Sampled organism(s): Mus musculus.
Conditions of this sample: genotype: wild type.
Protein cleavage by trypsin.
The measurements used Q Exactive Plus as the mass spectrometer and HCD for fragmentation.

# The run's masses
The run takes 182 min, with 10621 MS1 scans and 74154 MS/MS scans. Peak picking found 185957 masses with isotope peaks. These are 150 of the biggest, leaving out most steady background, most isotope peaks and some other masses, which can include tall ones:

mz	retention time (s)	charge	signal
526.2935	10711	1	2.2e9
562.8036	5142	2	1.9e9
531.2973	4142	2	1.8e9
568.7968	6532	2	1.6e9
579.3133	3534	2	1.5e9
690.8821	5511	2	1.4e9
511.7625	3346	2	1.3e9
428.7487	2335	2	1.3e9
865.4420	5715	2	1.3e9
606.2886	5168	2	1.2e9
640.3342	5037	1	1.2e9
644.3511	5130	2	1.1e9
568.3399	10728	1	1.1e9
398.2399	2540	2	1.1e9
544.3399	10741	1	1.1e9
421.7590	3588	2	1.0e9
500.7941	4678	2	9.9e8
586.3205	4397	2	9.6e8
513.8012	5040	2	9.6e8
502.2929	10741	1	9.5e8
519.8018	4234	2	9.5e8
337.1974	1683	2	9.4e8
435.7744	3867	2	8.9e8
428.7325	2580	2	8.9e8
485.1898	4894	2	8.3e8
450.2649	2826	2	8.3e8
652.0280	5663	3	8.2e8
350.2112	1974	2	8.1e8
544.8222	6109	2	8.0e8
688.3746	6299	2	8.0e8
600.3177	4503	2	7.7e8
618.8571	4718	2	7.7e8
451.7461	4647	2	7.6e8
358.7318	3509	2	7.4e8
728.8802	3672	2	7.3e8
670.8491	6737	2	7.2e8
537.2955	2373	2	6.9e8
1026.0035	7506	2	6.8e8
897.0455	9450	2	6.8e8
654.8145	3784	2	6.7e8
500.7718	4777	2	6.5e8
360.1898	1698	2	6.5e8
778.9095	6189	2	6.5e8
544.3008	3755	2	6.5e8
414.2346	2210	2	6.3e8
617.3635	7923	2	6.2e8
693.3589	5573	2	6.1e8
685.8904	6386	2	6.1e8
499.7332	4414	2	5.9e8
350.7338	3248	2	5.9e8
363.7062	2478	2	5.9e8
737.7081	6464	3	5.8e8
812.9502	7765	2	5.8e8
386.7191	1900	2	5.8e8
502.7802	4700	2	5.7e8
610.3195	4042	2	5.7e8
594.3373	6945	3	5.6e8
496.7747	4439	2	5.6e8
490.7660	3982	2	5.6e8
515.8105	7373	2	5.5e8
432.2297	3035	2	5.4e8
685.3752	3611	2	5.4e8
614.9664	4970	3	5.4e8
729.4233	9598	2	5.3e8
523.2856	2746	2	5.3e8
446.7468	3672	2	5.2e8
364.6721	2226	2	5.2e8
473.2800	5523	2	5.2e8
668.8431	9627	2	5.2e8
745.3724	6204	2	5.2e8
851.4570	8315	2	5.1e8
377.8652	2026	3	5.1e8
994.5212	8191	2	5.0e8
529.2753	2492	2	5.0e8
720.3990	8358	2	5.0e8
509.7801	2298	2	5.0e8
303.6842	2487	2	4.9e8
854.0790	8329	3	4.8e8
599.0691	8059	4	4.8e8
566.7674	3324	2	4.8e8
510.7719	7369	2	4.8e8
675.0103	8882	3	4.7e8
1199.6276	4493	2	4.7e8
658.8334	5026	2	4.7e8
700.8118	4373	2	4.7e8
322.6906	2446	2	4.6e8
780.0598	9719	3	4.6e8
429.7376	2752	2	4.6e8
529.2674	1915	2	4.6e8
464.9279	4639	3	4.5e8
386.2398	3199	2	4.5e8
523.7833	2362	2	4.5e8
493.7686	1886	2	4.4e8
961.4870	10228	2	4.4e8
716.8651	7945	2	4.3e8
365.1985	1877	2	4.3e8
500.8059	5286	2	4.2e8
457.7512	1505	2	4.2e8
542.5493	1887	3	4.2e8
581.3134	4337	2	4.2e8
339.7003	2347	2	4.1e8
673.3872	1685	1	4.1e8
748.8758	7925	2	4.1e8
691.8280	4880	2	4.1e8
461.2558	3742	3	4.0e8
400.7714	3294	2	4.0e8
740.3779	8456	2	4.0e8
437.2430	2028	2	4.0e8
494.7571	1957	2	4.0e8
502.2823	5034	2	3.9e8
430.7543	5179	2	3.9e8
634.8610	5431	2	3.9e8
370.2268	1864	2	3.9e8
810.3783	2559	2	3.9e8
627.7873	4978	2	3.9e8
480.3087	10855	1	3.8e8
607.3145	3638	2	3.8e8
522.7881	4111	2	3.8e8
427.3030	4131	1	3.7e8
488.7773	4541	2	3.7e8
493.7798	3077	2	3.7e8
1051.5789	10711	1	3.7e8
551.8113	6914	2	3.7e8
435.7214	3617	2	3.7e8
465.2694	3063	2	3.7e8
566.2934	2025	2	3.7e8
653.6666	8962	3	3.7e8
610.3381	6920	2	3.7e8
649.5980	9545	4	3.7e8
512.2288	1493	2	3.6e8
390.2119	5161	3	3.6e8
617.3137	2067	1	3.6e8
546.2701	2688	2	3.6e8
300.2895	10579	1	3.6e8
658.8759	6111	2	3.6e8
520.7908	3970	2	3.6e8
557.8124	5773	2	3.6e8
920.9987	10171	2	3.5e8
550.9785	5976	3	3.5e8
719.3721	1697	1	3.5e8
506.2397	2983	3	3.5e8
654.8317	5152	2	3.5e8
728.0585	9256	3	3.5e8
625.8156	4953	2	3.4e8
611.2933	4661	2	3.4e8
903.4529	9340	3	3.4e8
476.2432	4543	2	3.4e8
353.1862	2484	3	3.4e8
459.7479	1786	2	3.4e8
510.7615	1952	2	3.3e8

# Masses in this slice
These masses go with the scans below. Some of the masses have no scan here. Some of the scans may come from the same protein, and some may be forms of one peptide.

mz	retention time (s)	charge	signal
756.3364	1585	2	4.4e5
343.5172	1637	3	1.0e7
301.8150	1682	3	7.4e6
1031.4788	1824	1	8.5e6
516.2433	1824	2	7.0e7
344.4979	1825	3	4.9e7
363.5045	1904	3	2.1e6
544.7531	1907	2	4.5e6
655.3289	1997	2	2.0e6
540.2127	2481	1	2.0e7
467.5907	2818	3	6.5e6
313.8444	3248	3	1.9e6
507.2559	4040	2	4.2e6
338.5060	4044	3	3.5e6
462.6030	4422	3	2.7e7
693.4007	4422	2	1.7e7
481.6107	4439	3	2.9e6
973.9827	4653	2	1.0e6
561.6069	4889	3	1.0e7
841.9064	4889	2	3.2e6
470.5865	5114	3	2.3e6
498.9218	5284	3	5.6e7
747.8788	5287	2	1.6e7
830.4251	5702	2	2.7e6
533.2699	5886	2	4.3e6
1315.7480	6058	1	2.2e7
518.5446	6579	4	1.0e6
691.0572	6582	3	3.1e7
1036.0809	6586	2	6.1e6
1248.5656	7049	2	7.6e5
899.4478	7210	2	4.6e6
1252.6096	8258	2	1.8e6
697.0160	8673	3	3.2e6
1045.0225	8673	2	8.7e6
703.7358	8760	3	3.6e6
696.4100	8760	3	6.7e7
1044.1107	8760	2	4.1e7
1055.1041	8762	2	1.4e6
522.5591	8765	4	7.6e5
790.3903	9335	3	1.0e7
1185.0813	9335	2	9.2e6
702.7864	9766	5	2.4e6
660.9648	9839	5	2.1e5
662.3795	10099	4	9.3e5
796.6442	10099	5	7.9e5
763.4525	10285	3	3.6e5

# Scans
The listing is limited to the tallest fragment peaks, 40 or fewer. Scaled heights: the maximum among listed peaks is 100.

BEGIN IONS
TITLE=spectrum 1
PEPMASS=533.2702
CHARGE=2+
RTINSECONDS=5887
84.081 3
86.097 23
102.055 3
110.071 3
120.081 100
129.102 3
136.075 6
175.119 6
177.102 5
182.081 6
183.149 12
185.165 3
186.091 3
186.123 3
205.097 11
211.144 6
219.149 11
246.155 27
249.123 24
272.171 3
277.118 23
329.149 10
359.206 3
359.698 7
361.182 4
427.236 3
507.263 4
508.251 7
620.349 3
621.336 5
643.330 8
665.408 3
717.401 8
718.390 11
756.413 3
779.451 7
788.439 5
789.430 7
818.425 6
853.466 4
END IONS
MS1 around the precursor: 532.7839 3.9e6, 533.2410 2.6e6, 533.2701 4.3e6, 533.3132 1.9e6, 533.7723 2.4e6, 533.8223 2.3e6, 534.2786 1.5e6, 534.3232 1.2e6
Assignment: FEAPLFN[+0.9840]AR
Match confidence: 0.99
Matched peaks: 86.097 (immonium L/I) | 102.055 (immonium E) | 120.081 (immonium F) | 175.119 (y1) | 183.149 (PL-28 internal) | 211.144 (PL internal) | 246.155 (y2) | 249.123 (a2) | 277.118 (b2) | 359.698 (y6^2+) | 361.182 (y3) | 508.251 (y4) | 621.336 (y5) | 718.390 (y6) | 789.430 (y7)

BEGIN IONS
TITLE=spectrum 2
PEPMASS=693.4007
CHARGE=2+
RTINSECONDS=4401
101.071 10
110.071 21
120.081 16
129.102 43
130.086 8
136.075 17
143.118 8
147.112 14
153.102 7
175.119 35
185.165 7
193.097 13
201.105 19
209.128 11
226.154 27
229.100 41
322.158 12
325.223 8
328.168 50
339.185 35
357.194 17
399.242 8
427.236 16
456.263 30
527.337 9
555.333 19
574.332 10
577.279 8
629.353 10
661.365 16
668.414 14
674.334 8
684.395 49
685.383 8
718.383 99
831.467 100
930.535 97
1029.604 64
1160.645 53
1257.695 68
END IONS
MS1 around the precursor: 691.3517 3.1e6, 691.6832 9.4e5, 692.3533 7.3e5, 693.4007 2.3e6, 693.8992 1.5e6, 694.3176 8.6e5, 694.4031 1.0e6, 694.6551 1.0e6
Assignment: KPMVVLGSSALQR
Match confidence: 0.99
Matched peaks: 101.071 (immonium Q) | 175.119 (y1) | 201.105 (PM-28 internal) | 209.128 (b2-17) | 226.154 (b2) | 229.100 (PM internal) | 328.168 (PMV internal) | 339.185 (b3-18) | 357.194 (b3) | 427.236 (PMVV internal) | 456.263 (b4) | 527.337 (a5) | 555.333 (b5) | 574.332 (y5) | 629.353 (y12^2+) | 661.365 (y6) | 668.414 (b6) | 684.395 (precursor-18^2+) | 718.383 (y7) | 831.467 (y8) | 930.535 (y9) | 1029.604 (y10) | 1160.645 (y11) | 1257.695 (y12)

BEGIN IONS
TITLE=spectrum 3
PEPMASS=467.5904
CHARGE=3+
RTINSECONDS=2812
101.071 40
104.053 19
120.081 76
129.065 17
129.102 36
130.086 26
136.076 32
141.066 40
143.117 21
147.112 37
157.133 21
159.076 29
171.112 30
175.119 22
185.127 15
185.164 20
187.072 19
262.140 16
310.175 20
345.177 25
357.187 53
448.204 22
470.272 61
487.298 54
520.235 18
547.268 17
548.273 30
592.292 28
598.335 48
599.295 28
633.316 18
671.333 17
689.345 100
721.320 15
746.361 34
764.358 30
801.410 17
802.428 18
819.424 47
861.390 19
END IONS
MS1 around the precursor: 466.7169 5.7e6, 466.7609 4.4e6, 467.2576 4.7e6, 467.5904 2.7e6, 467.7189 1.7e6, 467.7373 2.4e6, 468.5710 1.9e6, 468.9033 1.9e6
Assignment: LARELPSAGSRDK with an M+1 precursor
Match confidence: 0.25
Lower-ranked matches: AVGLAWYSLYTR with an M+1 precursor, 0.10
Matched peaks (first sequence): 129.102 (y1-18) | 130.086 (y1-17) | 147.112 (y1) | 157.133 (a2) | 185.127 (b2) | 262.140 (y2) | 470.272 (b4)

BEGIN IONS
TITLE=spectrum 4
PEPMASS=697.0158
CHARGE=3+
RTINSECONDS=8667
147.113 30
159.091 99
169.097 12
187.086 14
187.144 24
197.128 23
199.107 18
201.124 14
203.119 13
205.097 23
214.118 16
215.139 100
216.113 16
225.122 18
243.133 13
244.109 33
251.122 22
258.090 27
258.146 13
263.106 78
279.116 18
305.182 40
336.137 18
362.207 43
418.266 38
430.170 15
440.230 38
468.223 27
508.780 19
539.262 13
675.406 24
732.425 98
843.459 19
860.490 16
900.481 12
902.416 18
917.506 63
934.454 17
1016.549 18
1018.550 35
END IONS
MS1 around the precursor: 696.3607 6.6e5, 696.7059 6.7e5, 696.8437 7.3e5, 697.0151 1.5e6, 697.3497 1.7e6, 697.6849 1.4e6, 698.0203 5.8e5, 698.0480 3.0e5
Assignment: EIGWADVGGWTGQGGSILGTK
Match confidence: 0.90
Matched peaks: 147.113 (y1) | 159.091 (immonium W) | 201.124 (y4-17^2+) | 214.118 (VGG internal) | 215.139 (a2) | 216.113 (GW-28 internal) | 225.122 (b2-18) | 243.133 (b2) | 244.109 (GW internal) | 258.146 (GSI internal) | 305.182 (y3) | 418.266 (y4) | 430.170 (GWAD internal) | 468.223 (b4-18) | 539.262 (b5-18) | 675.406 (y7) | 732.425 (y8) | 843.459 (y9-17) | 860.490 (y9) | 900.481 (y10-17) | 917.506 (y10) | 1018.550 (y11)

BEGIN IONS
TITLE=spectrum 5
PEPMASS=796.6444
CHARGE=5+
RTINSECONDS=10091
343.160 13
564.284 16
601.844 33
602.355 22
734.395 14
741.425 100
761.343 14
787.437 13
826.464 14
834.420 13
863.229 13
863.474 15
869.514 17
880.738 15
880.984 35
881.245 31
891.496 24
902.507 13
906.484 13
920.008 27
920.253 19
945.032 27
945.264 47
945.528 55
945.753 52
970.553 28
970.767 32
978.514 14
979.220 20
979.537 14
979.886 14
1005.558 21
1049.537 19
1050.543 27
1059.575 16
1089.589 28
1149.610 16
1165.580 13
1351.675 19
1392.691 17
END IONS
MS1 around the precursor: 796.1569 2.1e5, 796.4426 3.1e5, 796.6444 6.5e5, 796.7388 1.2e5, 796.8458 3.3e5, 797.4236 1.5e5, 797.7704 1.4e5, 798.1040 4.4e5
Assignment: VTTGVAAEWKVMNILHRIASQVAALDLGYKPGVEAIR with an M+2 precursor
Match confidence: 0.55
Matched peaks: 601.844 (y11^2+) | 741.425 (y7) | 826.464 (y23^3+) | 869.514 (y8) | 891.496 (y17-18^2+) | 979.537 (y19^2+) | 1089.589 (y10)

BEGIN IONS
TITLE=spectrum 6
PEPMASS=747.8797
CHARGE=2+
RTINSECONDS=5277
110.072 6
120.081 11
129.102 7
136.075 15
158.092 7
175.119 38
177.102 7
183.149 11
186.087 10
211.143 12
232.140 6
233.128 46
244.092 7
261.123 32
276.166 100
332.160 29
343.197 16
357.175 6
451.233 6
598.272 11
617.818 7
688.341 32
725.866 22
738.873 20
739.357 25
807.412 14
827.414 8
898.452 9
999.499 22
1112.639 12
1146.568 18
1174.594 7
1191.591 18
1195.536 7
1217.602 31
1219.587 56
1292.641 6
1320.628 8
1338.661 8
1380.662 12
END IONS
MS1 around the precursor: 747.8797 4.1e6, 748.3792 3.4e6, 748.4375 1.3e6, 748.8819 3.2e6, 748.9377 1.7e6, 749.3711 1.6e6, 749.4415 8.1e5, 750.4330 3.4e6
Assignment: PYAFTARPWETR
Match confidence: 0.90
Matched peaks: 120.081 (immonium F) | 136.075 (immonium Y) | 158.092 (y1-17) | 175.119 (y1) | 233.128 (a2) | 261.123 (b2) | 276.166 (y2) | 332.160 (b3) | 617.818 (y10^2+) | 688.341 (y5) | 738.873 (precursor-18^2+) | 739.357 (precursor-17^2+) | 807.412 (b7) | 827.414 (y6-17) | 898.452 (y7-17) | 999.499 (y8-17) | 1146.568 (y9-17) | 1191.591 (a10) | 1217.602 (y10-17) | 1219.587 (b10) | 1292.641 (a11) | 1320.628 (b11) | 1380.662 (y11-17)

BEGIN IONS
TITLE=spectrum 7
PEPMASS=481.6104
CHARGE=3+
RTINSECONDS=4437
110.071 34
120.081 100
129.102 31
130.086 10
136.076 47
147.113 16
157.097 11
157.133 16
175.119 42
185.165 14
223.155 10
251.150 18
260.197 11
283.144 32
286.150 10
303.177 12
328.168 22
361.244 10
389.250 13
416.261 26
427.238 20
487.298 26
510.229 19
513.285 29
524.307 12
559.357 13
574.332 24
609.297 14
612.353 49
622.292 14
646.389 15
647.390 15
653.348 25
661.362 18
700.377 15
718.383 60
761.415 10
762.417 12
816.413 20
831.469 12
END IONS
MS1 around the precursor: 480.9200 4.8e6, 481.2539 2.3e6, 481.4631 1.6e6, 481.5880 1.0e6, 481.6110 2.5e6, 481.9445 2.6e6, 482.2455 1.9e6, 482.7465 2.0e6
Assignment: [+57.0215]-KPMVVLGSSALQR
Match confidence: 0.35
Lower-ranked matches: KPM[+57.0215]VVLGSSALQR, 0.15; K[+57.0215]PMVVLGSSALQR, 0.10
Matched peaks (first sequence): 175.119 (y1) | 286.150 (y2-17) | 303.177 (y2) | 328.168 (PMV internal) | 416.261 (y3) | 427.238 (PMVV internal) | 487.298 (y4) | 513.285 (b4) | 574.332 (y5) | 612.353 (b5) | 661.362 (y6) | 700.377 (y7-18) | 718.383 (y7) | 831.469 (y8)

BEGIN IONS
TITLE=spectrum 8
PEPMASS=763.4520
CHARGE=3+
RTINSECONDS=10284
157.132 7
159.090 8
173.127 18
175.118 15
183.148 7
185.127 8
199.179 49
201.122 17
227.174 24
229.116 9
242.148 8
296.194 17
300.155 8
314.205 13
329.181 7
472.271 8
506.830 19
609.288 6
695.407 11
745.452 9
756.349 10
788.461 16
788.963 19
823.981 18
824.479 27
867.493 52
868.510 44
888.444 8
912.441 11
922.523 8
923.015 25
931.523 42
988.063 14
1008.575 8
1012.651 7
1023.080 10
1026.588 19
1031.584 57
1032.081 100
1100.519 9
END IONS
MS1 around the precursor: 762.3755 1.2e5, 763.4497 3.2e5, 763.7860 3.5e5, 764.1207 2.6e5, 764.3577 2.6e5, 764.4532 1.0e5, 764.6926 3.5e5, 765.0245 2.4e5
Assignment: LISLQSASVVYDLLTIALGRR
Match confidence: 0.90
Matched peaks: 157.132 (IA-28 internal) | 173.127 (IS-28 internal) | 175.118 (y1) | 185.127 (IA internal) | 199.179 (a2) | 201.122 (IS internal) | 227.174 (b2) | 229.116 (DL internal) | 242.148 (LQ internal) | 296.194 (b3-18) | 314.205 (b3) | 329.181 (SLQ internal) | 506.830 (y9^2+) | 695.407 (y12^2+) | 788.461 (y14^2+) | 788.963 (y14^2+ isotope) | 823.981 (y15^2+) | 824.479 (y15^2+ isotope) | 867.493 (y16^2+) | 922.523 (y17-18^2+) | 923.015 (y17-17^2+) | 931.523 (y17^2+) | 988.063 (y18^2+) | 1012.651 (y9) | 1031.584 (y19^2+) | 1032.081 (y19^2+ isotope)
Likely also present: WGEAGAEYVVESTGVFTTMEK (3+), giving 609.288 (y5) | 756.349 (y6) | 912.441 (y8) | 1100.519 (y10)

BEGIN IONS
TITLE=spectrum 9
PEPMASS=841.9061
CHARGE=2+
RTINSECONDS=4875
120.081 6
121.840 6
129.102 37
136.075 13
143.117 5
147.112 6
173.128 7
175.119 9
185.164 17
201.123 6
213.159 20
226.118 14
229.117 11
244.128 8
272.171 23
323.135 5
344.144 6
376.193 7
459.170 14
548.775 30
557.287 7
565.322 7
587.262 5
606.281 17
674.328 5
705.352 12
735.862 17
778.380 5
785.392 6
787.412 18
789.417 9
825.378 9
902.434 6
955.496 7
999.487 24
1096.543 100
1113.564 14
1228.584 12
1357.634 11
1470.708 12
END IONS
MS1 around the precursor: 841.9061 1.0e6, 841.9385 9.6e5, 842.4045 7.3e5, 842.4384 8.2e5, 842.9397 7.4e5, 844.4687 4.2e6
Assignment: LDDDKPPDIC[+57.0215]LEPR
Match confidence: 0.99
Matched peaks: 175.119 (y1) | 201.123 (a2) | 229.117 (b2) | 244.128 (DK internal) | 272.171 (y2) | 344.144 (b3) | 459.170 (b4) | 548.775 (y9^2+) | 587.262 (b5) | 674.328 (y5) | 787.412 (y6) | 902.434 (y7) | 999.487 (y8) | 1096.543 (y9)

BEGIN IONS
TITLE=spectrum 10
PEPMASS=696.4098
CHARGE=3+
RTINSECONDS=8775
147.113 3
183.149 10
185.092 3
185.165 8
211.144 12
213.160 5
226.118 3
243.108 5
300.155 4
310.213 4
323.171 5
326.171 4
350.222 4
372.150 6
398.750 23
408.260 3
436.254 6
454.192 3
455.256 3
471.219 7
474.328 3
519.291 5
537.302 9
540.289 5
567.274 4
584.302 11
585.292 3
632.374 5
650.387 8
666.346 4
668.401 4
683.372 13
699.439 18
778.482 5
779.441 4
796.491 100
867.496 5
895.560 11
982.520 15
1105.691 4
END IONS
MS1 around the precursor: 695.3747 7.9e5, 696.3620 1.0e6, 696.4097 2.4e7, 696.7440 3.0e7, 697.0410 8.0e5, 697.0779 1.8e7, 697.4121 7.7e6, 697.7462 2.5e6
Assignment: LVNQEVLADPLVPPQLTIK
Match confidence: 0.99
Matched peaks: 147.113 (y1) | 183.149 (PL-28 internal) | 185.165 (a2) | 211.144 (PL internal) | 213.160 (b2) | 226.118 (PQ internal) | 243.108 (NQ internal) | 300.155 (LAD internal) | 310.213 (PLV internal) | 323.171 (PPQ internal) | 326.171 (DPL internal) | 350.222 (y6^2+) | 372.150 (NQE internal) | 398.750 (y7^2+) | 436.254 (PPQL internal) | 455.256 (b4) | 471.219 (VNQE internal) | 474.328 (y4) | 537.302 (PPQLT internal) | 567.274 (b5-17) | 584.302 (b5) | 632.374 (PLVPPQ internal) | 650.387 (PPQLTI internal) | 666.346 (b6-17) | 683.372 (b6) | 699.439 (y6) | 778.482 (y7-18) | 796.491 (y7) | 867.496 (b8) | 895.560 (y8) | 982.520 (b9) | 1105.691 (y10)

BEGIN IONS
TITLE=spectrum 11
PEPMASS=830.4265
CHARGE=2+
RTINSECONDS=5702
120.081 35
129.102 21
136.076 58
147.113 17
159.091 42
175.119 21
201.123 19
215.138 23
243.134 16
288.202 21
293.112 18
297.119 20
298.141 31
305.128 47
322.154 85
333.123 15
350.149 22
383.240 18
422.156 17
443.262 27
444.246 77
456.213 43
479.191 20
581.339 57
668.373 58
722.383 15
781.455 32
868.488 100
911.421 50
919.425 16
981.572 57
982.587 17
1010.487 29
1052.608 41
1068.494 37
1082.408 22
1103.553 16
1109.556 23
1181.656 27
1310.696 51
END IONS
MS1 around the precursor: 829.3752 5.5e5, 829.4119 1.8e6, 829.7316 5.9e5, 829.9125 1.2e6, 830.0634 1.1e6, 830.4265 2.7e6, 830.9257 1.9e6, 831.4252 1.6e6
Assignment: WYEEALSISPTHVK
Match confidence: 0.99
Matched peaks: 129.102 (y1-18) | 136.076 (immonium Y) | 147.113 (y1) | 159.091 (immonium W) | 201.123 (LS internal) | 293.112 (YE internal) | 322.154 (a2) | 350.149 (b2) | 383.240 (y3) | 422.156 (YEE internal) | 479.191 (b3) | 581.339 (y5) | 668.373 (y6) | 781.455 (y7) | 868.488 (y8) | 981.572 (y9) | 1052.608 (y10) | 1181.656 (y11) | 1310.696 (y12)

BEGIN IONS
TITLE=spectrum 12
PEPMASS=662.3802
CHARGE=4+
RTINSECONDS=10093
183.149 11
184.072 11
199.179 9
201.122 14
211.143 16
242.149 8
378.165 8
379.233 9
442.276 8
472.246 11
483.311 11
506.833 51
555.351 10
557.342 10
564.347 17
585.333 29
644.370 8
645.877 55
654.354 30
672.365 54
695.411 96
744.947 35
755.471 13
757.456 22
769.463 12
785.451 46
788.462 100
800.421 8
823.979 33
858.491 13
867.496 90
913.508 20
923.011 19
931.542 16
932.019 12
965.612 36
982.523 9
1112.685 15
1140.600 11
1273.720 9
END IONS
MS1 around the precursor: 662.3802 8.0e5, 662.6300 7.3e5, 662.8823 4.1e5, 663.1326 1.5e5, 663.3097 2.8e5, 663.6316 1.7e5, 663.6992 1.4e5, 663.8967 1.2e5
Compared with scan 8, the neutral mass is about 358.16 Da heavier. Shared peaks include that scan's y9^2+, y12^2+, y14^2+, y15^2+ and y16^2+. Moved by the same mass: that scan's b2 to 585.333 (b5 here), b3 to 672.365 (b6 here).
Assignment: SDRLISLQSASVVYDLLTIALGRR
Match confidence: 0.99
Matched peaks: 201.122 (IS internal) | 242.149 (LQ internal) | 378.165 (VYD internal) | 472.246 (b4) | 483.311 (y4-18) | 506.833 (y9^2+) | 557.342 (a5) | 564.347 (y10^2+) | 585.333 (b5) | 644.370 (a6) | 645.877 (y11^2+) | 654.354 (b6-18) | 672.365 (b6) | 695.411 (y12^2+) | 744.947 (y13^2+) | 757.456 (a7) | 769.463 (y7-17) | 785.451 (b7) | 788.462 (y14^2+) | 823.979 (y15^2+) | 858.491 (y16-18^2+) | 867.496 (y16^2+) | 913.508 (b8) | 923.011 (y17-17^2+) | 982.523 (b9-18) | 1140.600 (b11-18) | 1273.720 (y11-17)
Likely also present: IPFPLSLILPGR (2+), giving 211.143 (b2) | 442.276 (y4) | 755.471 (y7) | 965.612 (y9) | 1112.685 (y10)

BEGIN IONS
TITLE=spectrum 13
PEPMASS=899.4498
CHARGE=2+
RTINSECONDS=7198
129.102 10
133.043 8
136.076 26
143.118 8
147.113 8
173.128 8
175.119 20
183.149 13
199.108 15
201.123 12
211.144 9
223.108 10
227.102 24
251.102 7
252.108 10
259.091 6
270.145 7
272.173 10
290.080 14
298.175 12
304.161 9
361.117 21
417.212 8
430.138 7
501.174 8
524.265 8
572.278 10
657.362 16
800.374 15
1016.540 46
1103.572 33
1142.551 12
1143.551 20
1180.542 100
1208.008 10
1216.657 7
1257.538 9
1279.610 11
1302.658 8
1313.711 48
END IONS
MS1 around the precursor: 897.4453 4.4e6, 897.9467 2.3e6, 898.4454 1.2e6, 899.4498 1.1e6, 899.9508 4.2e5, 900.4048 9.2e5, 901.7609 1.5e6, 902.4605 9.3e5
Assignment: EEPEPLSPELEYIPR
Match confidence: 0.99
Matched peaks: 136.076 (immonium Y) | 175.119 (y1) | 259.091 (b2) | 272.173 (y2) | 298.175 (PLS internal) | 657.362 (y11^2+) | 1016.540 (y8) | 1103.572 (y9) | 1216.657 (y10) | 1313.711 (y11)

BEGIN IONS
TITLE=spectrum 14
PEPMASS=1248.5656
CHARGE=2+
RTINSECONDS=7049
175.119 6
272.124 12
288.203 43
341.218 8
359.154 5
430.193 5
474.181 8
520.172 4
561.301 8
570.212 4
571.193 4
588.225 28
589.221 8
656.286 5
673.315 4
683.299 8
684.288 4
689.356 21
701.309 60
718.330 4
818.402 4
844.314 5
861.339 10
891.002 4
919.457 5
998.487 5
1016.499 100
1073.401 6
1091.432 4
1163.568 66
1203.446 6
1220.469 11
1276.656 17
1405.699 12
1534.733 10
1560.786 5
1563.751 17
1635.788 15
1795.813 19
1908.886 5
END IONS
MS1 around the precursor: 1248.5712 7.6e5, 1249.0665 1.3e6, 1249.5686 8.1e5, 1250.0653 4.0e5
Assignment: [+57.0215]-VDSDNLC[+57.0215]TEEIFPTEGAGTDLR
Match confidence: 0.55
Lower-ranked matches: VD[+57.0215]SDNLC[+57.0215]TEEIFPTEGAGTDLR, 0.15
Matched peaks (first sequence): 175.119 (y1) | 272.124 (b2) | 288.203 (y2) | 359.154 (b3) | 430.193 (SDNL internal) | 474.181 (b4) | 520.172 (C[+57.0215]TEE internal) | 561.301 (y5) | 570.212 (b5-18) | 571.193 (b5-17) | 588.225 (b5) | 673.315 (a6) | 683.299 (b6-18) | 684.288 (b6-17) | 689.356 (y7) | 701.309 (b6) | 818.402 (y8) | 844.314 (b7-17) | 861.339 (b7) | 919.457 (y9) | 998.487 (y10-18) | 1016.499 (y10) | 1091.432 (b9) | 1163.568 (y11) | 1203.446 (b10-17) | 1220.469 (b10) | 1276.656 (y12) | 1405.699 (y13) | 1534.733 (y14) | 1635.788 (y15) | 1795.813 (y16) | 1908.886 (y17)

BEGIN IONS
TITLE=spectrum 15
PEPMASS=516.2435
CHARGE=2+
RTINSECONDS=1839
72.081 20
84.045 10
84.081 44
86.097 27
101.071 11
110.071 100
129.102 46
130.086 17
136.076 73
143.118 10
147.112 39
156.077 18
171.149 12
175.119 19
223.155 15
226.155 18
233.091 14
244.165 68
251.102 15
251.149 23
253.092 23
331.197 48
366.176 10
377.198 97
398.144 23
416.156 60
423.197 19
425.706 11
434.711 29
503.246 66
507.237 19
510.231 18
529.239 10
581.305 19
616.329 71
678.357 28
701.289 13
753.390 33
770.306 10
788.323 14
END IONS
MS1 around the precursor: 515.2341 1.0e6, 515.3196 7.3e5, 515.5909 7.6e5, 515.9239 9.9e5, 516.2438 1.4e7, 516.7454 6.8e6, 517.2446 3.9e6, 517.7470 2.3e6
Assignment: YDHLGDSPK
Match confidence: 0.99
Matched peaks: 84.081 (immonium K-17) | 86.097 (immonium L/I) | 110.071 (immonium H) | 129.102 (y1-18) | 130.086 (y1-17) | 136.076 (immonium Y) | 147.112 (y1) | 223.155 (HL-28 internal) | 226.155 (y2-18) | 244.165 (y2) | 251.102 (a2) | 251.149 (HL internal) | 253.092 (DH internal) | 331.197 (y3) | 366.176 (DHL internal) | 377.198 (y7^2+) | 398.144 (b3-18) | 416.156 (b3) | 423.197 (DHLG internal) | 425.706 (y8-18^2+) | 434.711 (y8^2+) | 503.246 (y5) | 507.237 (precursor-18^2+) | 529.239 (b4) | 616.329 (y6) | 701.289 (b6) | 753.390 (y7) | 770.306 (b7-18) | 788.323 (b7)

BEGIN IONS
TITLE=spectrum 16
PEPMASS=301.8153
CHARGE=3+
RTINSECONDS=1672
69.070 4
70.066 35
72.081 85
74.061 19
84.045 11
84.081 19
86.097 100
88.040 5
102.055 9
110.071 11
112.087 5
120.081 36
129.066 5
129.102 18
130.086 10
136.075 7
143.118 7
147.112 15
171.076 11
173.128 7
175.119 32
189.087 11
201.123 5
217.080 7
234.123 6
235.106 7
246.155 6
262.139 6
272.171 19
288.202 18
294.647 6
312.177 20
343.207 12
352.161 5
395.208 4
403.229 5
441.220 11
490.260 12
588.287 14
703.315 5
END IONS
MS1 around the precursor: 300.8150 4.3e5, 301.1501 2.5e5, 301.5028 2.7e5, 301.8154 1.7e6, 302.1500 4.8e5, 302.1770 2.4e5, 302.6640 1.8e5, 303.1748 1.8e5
Assignment: VTDFEHR
Match confidence: 0.99
Matched peaks: 72.081 (immonium V) | 74.061 (immonium T) | 84.045 (immonium E-18) | 88.040 (immonium D) | 102.055 (immonium E) | 110.071 (immonium H) | 112.087 (immonium R-17) | 120.081 (immonium F) | 173.128 (a2) | 175.119 (y1) | 201.123 (b2) | 294.647 (y4^2+) | 312.177 (y2) | 352.161 (y5^2+) | 441.220 (y3) | 588.287 (y4) | 703.315 (y5)

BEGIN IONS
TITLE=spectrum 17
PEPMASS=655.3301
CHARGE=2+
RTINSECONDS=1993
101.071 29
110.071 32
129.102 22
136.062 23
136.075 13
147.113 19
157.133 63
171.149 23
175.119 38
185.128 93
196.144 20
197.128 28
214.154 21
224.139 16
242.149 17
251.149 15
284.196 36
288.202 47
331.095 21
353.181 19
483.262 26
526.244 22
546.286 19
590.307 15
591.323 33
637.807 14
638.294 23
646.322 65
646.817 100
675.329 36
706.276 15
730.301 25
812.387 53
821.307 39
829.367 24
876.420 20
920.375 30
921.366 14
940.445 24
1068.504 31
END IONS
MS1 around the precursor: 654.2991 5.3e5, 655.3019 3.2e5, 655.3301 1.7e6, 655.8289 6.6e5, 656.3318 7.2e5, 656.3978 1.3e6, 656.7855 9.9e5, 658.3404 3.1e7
Assignment: QLQQHEEELR
Match confidence: 0.99
Matched peaks: 101.071 (a1) | 110.071 (immonium H) | 175.119 (y1) | 214.154 (a2) | 224.139 (b2-18) | 242.149 (b2) | 288.202 (y2) | 353.181 (b3-17) | 526.244 (y8-17^2+) | 546.286 (y4) | 646.322 (precursor-18^2+) | 646.817 (precursor-17^2+) | 675.329 (y5) | 812.387 (y6) | 940.445 (y7) | 1068.504 (y8)

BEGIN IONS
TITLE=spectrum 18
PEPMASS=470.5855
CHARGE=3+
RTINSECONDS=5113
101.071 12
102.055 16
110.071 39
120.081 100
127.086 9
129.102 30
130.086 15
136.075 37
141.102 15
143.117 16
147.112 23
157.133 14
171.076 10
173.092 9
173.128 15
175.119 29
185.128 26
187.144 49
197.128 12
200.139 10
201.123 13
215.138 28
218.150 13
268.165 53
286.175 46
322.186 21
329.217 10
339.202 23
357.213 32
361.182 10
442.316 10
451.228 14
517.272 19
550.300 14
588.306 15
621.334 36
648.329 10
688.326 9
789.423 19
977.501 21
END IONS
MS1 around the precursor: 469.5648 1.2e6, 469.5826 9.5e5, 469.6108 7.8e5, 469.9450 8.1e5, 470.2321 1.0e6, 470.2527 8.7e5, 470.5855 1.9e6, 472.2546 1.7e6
Assignment: not identified

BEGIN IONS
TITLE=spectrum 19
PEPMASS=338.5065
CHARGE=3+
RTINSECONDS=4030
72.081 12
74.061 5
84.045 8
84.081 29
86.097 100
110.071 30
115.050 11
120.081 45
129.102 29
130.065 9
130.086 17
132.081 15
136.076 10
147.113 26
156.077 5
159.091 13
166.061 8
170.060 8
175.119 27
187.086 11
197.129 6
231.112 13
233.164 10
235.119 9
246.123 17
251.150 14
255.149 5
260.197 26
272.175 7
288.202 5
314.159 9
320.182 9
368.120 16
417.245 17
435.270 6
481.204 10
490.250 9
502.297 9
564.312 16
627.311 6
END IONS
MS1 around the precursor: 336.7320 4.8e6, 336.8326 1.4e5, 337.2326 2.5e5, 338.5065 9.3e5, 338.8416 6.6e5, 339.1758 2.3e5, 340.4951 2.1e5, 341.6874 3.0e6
Assignment: SWLHN[+0.9840]DLK
Match confidence: 0.95
Matched peaks: 74.061 (y1^2+) | 84.081 (immonium K-17) | 86.097 (immonium L/I) | 110.071 (immonium H) | 129.102 (y1-18) | 130.086 (y1-17) | 147.113 (y1) | 159.091 (immonium W) | 246.123 (a2) | 251.150 (LH internal) | 260.197 (y2) | 314.159 (y5^2+) | 368.120 (HN[+0.9840]D internal) | 481.204 (LHN[+0.9840]D internal) | 490.250 (y4) | 627.311 (y5)

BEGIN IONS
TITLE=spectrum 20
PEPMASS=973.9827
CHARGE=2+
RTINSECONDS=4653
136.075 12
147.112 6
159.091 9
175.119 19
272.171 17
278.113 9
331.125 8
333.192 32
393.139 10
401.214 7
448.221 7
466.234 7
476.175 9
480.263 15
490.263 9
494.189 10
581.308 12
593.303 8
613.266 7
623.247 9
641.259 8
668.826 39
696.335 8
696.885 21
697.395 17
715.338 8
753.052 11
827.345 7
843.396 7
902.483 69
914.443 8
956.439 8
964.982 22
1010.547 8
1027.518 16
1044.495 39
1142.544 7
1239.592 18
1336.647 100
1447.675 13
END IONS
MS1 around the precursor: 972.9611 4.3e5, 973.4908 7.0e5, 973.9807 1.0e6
Assignment: QLGPSQPPDLAQAQDEPR
Match confidence: 0.99
Matched peaks: 175.119 (y1) | 272.171 (y2) | 401.214 (y3) | 466.234 (b5-17) | 593.303 (b6-18) | 668.826 (y12^2+) | 715.338 (y6) | 843.396 (y7) | 964.982 (precursor-18^2+) | 1027.518 (y9) | 1142.544 (y10) | 1239.592 (y11) | 1336.647 (y12) | 1447.675 (y13-17)

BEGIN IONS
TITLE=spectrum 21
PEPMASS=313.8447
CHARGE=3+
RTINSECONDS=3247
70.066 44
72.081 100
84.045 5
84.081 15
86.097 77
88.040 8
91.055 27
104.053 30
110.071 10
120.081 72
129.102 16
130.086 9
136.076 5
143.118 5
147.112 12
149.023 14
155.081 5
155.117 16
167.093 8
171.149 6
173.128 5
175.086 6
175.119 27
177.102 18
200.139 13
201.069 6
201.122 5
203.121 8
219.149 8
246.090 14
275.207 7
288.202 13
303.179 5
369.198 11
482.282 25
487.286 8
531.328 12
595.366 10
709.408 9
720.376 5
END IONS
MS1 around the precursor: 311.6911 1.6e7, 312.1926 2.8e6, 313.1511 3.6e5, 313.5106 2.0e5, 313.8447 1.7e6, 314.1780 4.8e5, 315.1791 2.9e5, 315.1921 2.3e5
Assignment: VMNILH[+57.0215]R
Match confidence: 0.75
Matched peaks: 72.081 (immonium V) | 86.097 (immonium L/I) | 104.053 (immonium M) | 110.071 (immonium H) | 175.119 (y1) | 203.121 (a2) | 246.090 (MN internal) | 369.198 (y2) | 482.282 (y3) | 595.366 (y4) | 709.408 (y5)

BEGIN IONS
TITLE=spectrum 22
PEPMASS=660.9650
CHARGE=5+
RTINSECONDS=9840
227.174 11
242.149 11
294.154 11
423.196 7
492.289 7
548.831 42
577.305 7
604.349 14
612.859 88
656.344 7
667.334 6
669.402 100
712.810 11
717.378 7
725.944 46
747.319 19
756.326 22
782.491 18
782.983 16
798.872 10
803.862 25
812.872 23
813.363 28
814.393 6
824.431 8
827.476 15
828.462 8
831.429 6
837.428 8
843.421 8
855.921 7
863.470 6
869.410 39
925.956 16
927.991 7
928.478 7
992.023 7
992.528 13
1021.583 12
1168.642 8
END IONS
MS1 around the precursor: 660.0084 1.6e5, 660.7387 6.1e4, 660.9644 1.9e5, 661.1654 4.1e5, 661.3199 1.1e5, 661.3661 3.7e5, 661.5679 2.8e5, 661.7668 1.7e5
Assignment: GHVEWSDFLSHESLLLLLQLRPQNSLLR
Match confidence: 0.90
Matched peaks: 227.174 (LL internal) | 242.149 (LQ internal) | 294.154 (b3) | 423.196 (b4) | 492.289 (y8^2+) | 548.831 (y9^2+) | 604.349 (y10-17^2+) | 612.859 (y10^2+) | 669.402 (y11^2+) | 712.810 (b12^2+) | 725.944 (y12^2+) | 747.319 (b13-18^2+) | 756.326 (b13^2+) | 782.491 (y13^2+) | 803.862 (b14-18^2+) | 812.872 (b14^2+) | 827.476 (y7) | 869.410 (b15^2+) | 925.956 (b16^2+)

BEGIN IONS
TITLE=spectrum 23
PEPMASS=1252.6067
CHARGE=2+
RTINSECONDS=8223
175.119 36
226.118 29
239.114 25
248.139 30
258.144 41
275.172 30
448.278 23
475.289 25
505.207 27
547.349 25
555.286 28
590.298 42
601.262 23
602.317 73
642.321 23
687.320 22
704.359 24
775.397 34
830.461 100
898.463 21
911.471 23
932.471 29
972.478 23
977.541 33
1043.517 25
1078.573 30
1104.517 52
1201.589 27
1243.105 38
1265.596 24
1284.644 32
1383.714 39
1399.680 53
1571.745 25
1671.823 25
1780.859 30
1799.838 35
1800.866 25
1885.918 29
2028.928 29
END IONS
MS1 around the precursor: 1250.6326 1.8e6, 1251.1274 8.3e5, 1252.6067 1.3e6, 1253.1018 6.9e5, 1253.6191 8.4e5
Assignment: EWSGLLEELARN[+0.9840]GDIDNDTVQK with an M+1 precursor
Match confidence: 0.90
Matched peaks: 258.144 (y2-17) | 275.172 (y2) | 475.289 (y4) | 601.262 (y11-18^2+) | 687.320 (y6-17) | 704.359 (y6) | 932.471 (y8) | 1104.517 (y10) | 1243.105 (precursor-18^2+) | 1284.644 (b11) | 1399.680 (b12) | 1571.745 (b14) | 1799.838 (b16) | 2028.928 (b18)

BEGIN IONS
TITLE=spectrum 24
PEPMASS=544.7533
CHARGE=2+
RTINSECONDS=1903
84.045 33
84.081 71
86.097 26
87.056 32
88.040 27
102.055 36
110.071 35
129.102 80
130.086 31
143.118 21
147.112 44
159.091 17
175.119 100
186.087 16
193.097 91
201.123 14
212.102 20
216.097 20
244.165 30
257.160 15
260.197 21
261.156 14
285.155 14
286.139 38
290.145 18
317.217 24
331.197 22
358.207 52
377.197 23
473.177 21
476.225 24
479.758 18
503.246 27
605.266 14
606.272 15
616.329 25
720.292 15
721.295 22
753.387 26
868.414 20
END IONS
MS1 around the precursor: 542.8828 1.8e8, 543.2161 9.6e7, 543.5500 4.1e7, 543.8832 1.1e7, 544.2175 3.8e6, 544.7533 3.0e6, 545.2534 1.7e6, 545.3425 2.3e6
Compared with scan 15, the neutral mass is about 57.02 Da heavier. The peaks in common include that scan's y1, y2, y3, y5, y6, y7 and y7^2+. Moved by the same mass: that scan's b3 to 473.177.
Assignment: [+57.0215]-YDHLGDSPK
Match confidence: 0.85
Matched peaks: 84.081 (immonium K-17) | 86.097 (immonium L/I) | 88.040 (immonium D) | 110.071 (immonium H) | 129.102 (y1-18) | 130.086 (y1-17) | 147.112 (y1) | 193.097 (a1) | 244.165 (y2) | 286.139 (LGD internal) | 331.197 (y3) | 377.197 (y7^2+) | 473.177 (b3) | 503.246 (y5) | 616.329 (y6) | 753.387 (y7) | 868.414 (y8)

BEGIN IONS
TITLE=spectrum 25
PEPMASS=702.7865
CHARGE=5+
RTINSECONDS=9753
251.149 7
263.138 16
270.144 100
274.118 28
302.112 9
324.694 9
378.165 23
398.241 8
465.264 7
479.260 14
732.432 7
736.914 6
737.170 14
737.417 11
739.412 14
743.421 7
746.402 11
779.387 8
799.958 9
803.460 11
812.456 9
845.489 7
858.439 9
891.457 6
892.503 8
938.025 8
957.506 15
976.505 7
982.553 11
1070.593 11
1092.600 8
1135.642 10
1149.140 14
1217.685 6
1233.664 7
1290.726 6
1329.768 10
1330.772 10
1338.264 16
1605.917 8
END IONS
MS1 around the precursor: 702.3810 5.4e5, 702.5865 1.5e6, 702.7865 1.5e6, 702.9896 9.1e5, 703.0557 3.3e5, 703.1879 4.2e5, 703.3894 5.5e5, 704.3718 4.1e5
Assignment: YVDWPTFLRENVIYILAARPNSGAIHLKPPG with an M+2 precursor
Match confidence: 0.85
Matched peaks: 263.138 (b2) | 270.144 (y3) | 324.694 (y6^2+) | 378.165 (b3) | 398.241 (y4) | 743.421 (y15^2+) | 799.958 (y16^2+) | 938.025 (y18^2+)

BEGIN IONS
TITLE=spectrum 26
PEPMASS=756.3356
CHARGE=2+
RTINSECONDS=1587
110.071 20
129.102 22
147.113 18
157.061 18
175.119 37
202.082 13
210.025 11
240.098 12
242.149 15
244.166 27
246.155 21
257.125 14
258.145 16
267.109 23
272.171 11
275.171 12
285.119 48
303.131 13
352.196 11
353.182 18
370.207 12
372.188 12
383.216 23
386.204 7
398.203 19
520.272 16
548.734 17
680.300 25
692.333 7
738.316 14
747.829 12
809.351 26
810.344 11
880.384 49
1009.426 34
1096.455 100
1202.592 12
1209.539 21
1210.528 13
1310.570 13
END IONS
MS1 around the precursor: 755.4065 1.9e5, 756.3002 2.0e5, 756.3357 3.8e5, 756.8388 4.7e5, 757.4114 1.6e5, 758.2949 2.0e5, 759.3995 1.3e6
Assignment: [+57.0215]-GSTISEAEC[+57.0215]HHAR
Match confidence: 0.75
Matched peaks: 110.071 (immonium H) | 175.119 (y1) | 202.082 (b2) | 246.155 (y2) | 285.119 (b3-18) | 303.131 (b3) | 383.216 (y3) | 398.203 (b4-18) | 520.272 (y4) | 548.734 (y9^2+) | 680.300 (y5) | 747.829 (precursor-17^2+) | 809.351 (y6) | 880.384 (y7) | 1009.426 (y8) | 1096.455 (y9) | 1209.539 (y10) | 1310.570 (y11)

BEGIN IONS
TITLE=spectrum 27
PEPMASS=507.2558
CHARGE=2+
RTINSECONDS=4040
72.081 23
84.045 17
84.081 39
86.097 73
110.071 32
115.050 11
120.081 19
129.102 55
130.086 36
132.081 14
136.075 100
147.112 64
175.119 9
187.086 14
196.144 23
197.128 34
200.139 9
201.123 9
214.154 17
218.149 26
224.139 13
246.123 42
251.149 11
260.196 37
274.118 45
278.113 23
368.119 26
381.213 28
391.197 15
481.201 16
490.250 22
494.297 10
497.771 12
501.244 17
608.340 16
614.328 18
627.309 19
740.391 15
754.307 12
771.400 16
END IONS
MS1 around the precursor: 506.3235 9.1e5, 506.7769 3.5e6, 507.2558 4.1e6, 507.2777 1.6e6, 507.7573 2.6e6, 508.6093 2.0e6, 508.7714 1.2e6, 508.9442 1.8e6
Same neutral mass as scan 19, in a different charge state and at about the same time. Recurring here: that scan's y1, y2, y4 and y5.
Assignment: SWLHN[+0.9840]DLK
Match confidence: 0.95
Matched peaks: 84.081 (immonium K-17) | 86.097 (immonium L/I) | 110.071 (immonium H) | 129.102 (y1-18) | 130.086 (y1-17) | 147.112 (y1) | 246.123 (a2) | 260.196 (y2) | 274.118 (b2) | 368.119 (HN[+0.9840]D internal) | 481.201 (LHN[+0.9840]D internal) | 490.250 (y4) | 627.309 (y5) | 740.391 (y6) | 754.307 (b6)

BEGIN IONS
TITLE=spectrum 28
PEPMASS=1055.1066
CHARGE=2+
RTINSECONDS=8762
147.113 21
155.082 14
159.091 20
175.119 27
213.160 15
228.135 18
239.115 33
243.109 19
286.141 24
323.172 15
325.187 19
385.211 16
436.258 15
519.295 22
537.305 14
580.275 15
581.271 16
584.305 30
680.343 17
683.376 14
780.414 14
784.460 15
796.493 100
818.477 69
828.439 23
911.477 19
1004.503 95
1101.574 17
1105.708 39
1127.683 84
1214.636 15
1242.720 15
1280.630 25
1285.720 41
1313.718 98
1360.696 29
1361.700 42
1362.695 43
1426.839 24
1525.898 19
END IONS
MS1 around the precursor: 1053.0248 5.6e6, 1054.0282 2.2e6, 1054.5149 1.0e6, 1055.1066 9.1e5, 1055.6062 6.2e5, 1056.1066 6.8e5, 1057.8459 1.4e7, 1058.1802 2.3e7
Compared with scan 10, this peptide measures about 21.99 Da heavier. The peaks in common include that scan's b2, b5, b6, y1, y7 and y10. Shifted by that mass: scan 10's b9 to 1004.503.
Assignment: LVNQEVLADPLVPPQLTIK + a sodium ion in place of a proton (+21.982 Da) (site open)
Match confidence: 0.90
Matched peaks: 147.113 (y1) | 213.160 (b2) | 243.109 (NQ internal) | 323.172 (PPQ internal) | 436.258 (PPQL internal) | 537.305 (PPQLT internal) | 584.305 (b5) | 683.376 (b6) | 796.493 (y7) | 1004.503 (b9) | 1101.574 (b10) | 1105.708 (y10) | 1214.636 (b11) | 1242.720 (y11) | 1285.720 (a12) | 1313.718 (b12) | 1426.839 (y13) | 1525.898 (y14)

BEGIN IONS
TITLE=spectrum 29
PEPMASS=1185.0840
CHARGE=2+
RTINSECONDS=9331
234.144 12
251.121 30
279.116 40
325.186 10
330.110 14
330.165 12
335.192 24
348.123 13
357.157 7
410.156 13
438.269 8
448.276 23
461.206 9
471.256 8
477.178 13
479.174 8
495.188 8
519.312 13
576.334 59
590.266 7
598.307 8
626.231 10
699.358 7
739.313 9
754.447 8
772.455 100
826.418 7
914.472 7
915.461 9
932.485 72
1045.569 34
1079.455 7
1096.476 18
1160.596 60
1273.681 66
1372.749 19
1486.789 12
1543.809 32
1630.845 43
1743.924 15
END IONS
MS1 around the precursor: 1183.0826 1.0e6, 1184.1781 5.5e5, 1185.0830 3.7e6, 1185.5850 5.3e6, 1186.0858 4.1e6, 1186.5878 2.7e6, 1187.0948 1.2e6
Assignment: MFMSELSGNVIDIC[+57.0215]PVGALTSK
Match confidence: 0.99
Matched peaks: 234.144 (y2) | 251.121 (a2) | 279.116 (b2) | 325.186 (PVGA internal) | 330.110 (MSE-18 internal) | 330.165 (SEL internal) | 335.192 (y3) | 348.123 (MSE internal) | 357.157 (C[+57.0215]PV internal) | 410.156 (b3) | 438.269 (PVGAL internal) | 448.276 (y4) | 461.206 (MSEL internal) | 479.174 (b4-18) | 495.188 (FMSE internal) | 519.312 (y5) | 576.334 (y6) | 626.231 (b5) | 739.313 (b6) | 754.447 (y8-18) | 772.455 (y8) | 914.472 (y9-18) | 915.461 (y9-17) | 932.485 (y9) | 1045.569 (y10) | 1079.455 (b10-17) | 1096.476 (b10) | 1160.596 (y11) | 1273.681 (y12) | 1372.749 (y13) | 1486.789 (y14) | 1543.809 (y15) | 1630.845 (y16) | 1743.924 (y17)

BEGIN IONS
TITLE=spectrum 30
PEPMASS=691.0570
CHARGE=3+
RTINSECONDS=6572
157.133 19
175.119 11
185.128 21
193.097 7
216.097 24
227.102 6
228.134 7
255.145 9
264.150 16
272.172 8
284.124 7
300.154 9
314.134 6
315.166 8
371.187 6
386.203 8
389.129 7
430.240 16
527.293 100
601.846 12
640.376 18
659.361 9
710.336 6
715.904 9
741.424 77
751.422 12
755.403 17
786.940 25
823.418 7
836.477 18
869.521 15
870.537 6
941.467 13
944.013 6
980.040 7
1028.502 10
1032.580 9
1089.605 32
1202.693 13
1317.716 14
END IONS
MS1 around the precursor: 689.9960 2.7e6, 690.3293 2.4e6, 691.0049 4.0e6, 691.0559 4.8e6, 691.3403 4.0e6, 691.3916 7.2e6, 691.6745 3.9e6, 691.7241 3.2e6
Assignment: IASQVAALDLGYKPGVEAIR
Match confidence: 0.99
Matched peaks: 157.133 (a2) | 175.119 (y1) | 185.128 (b2) | 216.097 (SQ internal) | 228.134 (QV internal) | 300.154 (ALD internal) | 315.166 (SQV internal) | 386.203 (ASQV internal) | 601.846 (y11^2+) | 659.361 (y12^2+) | 715.904 (y13^2+) | 741.424 (y7) | 751.422 (y14^2+) | 786.940 (y15^2+) | 836.477 (y16^2+) | 869.521 (y8) | 944.013 (y18^2+) | 1032.580 (y9) | 1089.605 (y10) | 1202.693 (y11) | 1317.716 (y12)

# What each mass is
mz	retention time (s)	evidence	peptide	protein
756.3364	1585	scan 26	[+57.0215]-GSTISEAEC[+57.0215]HHAR (uncertain)	Phf24, if the peptide is right
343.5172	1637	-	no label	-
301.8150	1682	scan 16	VTDFEHR	Pfkp
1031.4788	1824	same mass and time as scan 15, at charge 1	YDHLGDSPK	Ndufs1
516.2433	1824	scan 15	YDHLGDSPK	Ndufs1
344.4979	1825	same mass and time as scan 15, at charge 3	YDHLGDSPK	Ndufs1
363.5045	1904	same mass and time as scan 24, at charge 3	[+57.0215]-YDHLGDSPK	Ndufs1
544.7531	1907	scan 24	[+57.0215]-YDHLGDSPK	Ndufs1
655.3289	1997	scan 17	QLQQHEEELR	Mrps31
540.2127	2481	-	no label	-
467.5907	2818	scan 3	LARELPSAGSRDK with an M+1 precursor (only a guess)	-
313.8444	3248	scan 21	VMNILH[+57.0215]R (uncertain)	Ndufs1, if the peptide is right
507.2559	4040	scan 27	SWLHN[+0.9840]DLK	Ndufs1
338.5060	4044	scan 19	SWLHN[+0.9840]DLK	Ndufs1
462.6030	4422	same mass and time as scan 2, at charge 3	KPMVVLGSSALQR	Ndufs1
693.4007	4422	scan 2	KPMVVLGSSALQR	Ndufs1
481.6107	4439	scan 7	[+57.0215]-KPMVVLGSSALQR (only a guess)	Ndufs1, if the peptide is right
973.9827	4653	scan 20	QLGPSQPPDLAQAQDEPR	Pura
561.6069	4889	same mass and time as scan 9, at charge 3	LDDDKPPDIC[+57.0215]LEPR	Phf24
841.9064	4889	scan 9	LDDDKPPDIC[+57.0215]LEPR	Phf24
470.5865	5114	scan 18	no label	-
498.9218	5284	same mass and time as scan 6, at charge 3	PYAFTARPWETR	Ndufs1
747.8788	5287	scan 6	PYAFTARPWETR	Ndufs1
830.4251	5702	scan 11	WYEEALSISPTHVK	Ttc7b
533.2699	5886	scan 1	FEAPLFN[+0.9840]AR	Ndufs1
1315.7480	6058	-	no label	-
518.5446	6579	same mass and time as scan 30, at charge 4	IASQVAALDLGYKPGVEAIR	Ndufs1
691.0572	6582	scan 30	IASQVAALDLGYKPGVEAIR	Ndufs1
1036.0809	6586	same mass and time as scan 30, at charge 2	IASQVAALDLGYKPGVEAIR	Ndufs1
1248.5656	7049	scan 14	[+57.0215]-VDSDNLC[+57.0215]TEEIFPTEGAGTDLR (uncertain)	Ndufs1, if the peptide is right
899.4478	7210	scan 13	EEPEPLSPELEYIPR	Pnkd
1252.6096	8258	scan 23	EWSGLLEELARN[+0.9840]GDIDNDTVQK with an M+1 precursor	Pfkp
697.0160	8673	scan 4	EIGWADVGGWTGQGGSILGTK	Pfkp
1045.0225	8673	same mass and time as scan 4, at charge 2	EIGWADVGGWTGQGGSILGTK	Pfkp
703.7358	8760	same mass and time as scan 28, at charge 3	LVNQEVLADPLVPPQLTIK with a sodium ion in place of a proton (+21.982 Da) (unlocalised)	Ndufs1
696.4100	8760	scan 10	LVNQEVLADPLVPPQLTIK	Ndufs1
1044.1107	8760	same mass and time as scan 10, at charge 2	LVNQEVLADPLVPPQLTIK	Ndufs1
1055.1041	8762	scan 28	LVNQEVLADPLVPPQLTIK with a sodium ion in place of a proton (+21.982 Da); the site is not settled	Ndufs1
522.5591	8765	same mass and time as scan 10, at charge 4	LVNQEVLADPLVPPQLTIK	Ndufs1
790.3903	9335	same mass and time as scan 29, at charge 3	MFMSELSGNVIDIC[+57.0215]PVGALTSK	Ndufs1
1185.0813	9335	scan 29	MFMSELSGNVIDIC[+57.0215]PVGALTSK	Ndufs1
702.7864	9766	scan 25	YVDWPTFLRENVIYILAARPNSGAIHLKPPG with an M+2 precursor	Phf24
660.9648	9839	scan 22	GHVEWSDFLSHESLLLLLQLRPQNSLLR	Phf24
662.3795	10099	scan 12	SDRLISLQSASVVYDLLTIALGRR	Ttc7b
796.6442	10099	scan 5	VTTGVAAEWKVMNILHRIASQVAALDLGYKPGVEAIR with an M+2 precursor (uncertain)	Ndufs1, if the peptide is right
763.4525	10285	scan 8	LISLQSASVVYDLLTIALGRR	Ttc7b

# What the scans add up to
- Scans 1, 2, 6, 10, 15, 19, 24, 27, 28, 29 and 30: 8 peptides of NADH-ubiquinone oxidoreductase 75 kDa subunit, mitochondrial (Ndufs1, Q91VD9). These scans cover residues 213-246, 409-417, 421-428, 442-450, 471-483, 519-538 and 674-692 of its 727 residues. Scans 5, 7, 14 and 21 may belong here too.
- Scans 4, 16 and 23: 3 peptides of ATP-dependent 6-phosphofructokinase, platelet type (Pfkp, Q9WUA3). These scans cover residues 139-160, 459-479 and 737-743 of its 784 residues.
- Scans 8, 11 and 12: 3 peptides of Tetratricopeptide repeat protein 7B (Ttc7b, E9Q6P5). These scans cover residues 353-376 and 752-765 of its 843 residues.
- Scans 9, 22 and 25: 3 peptides of PHD finger protein 24 (Phf24, Q80TL4). These scans cover residues 111-124, 261-288 and 370-400 of its 400 residues. Scan 26 may belong here too.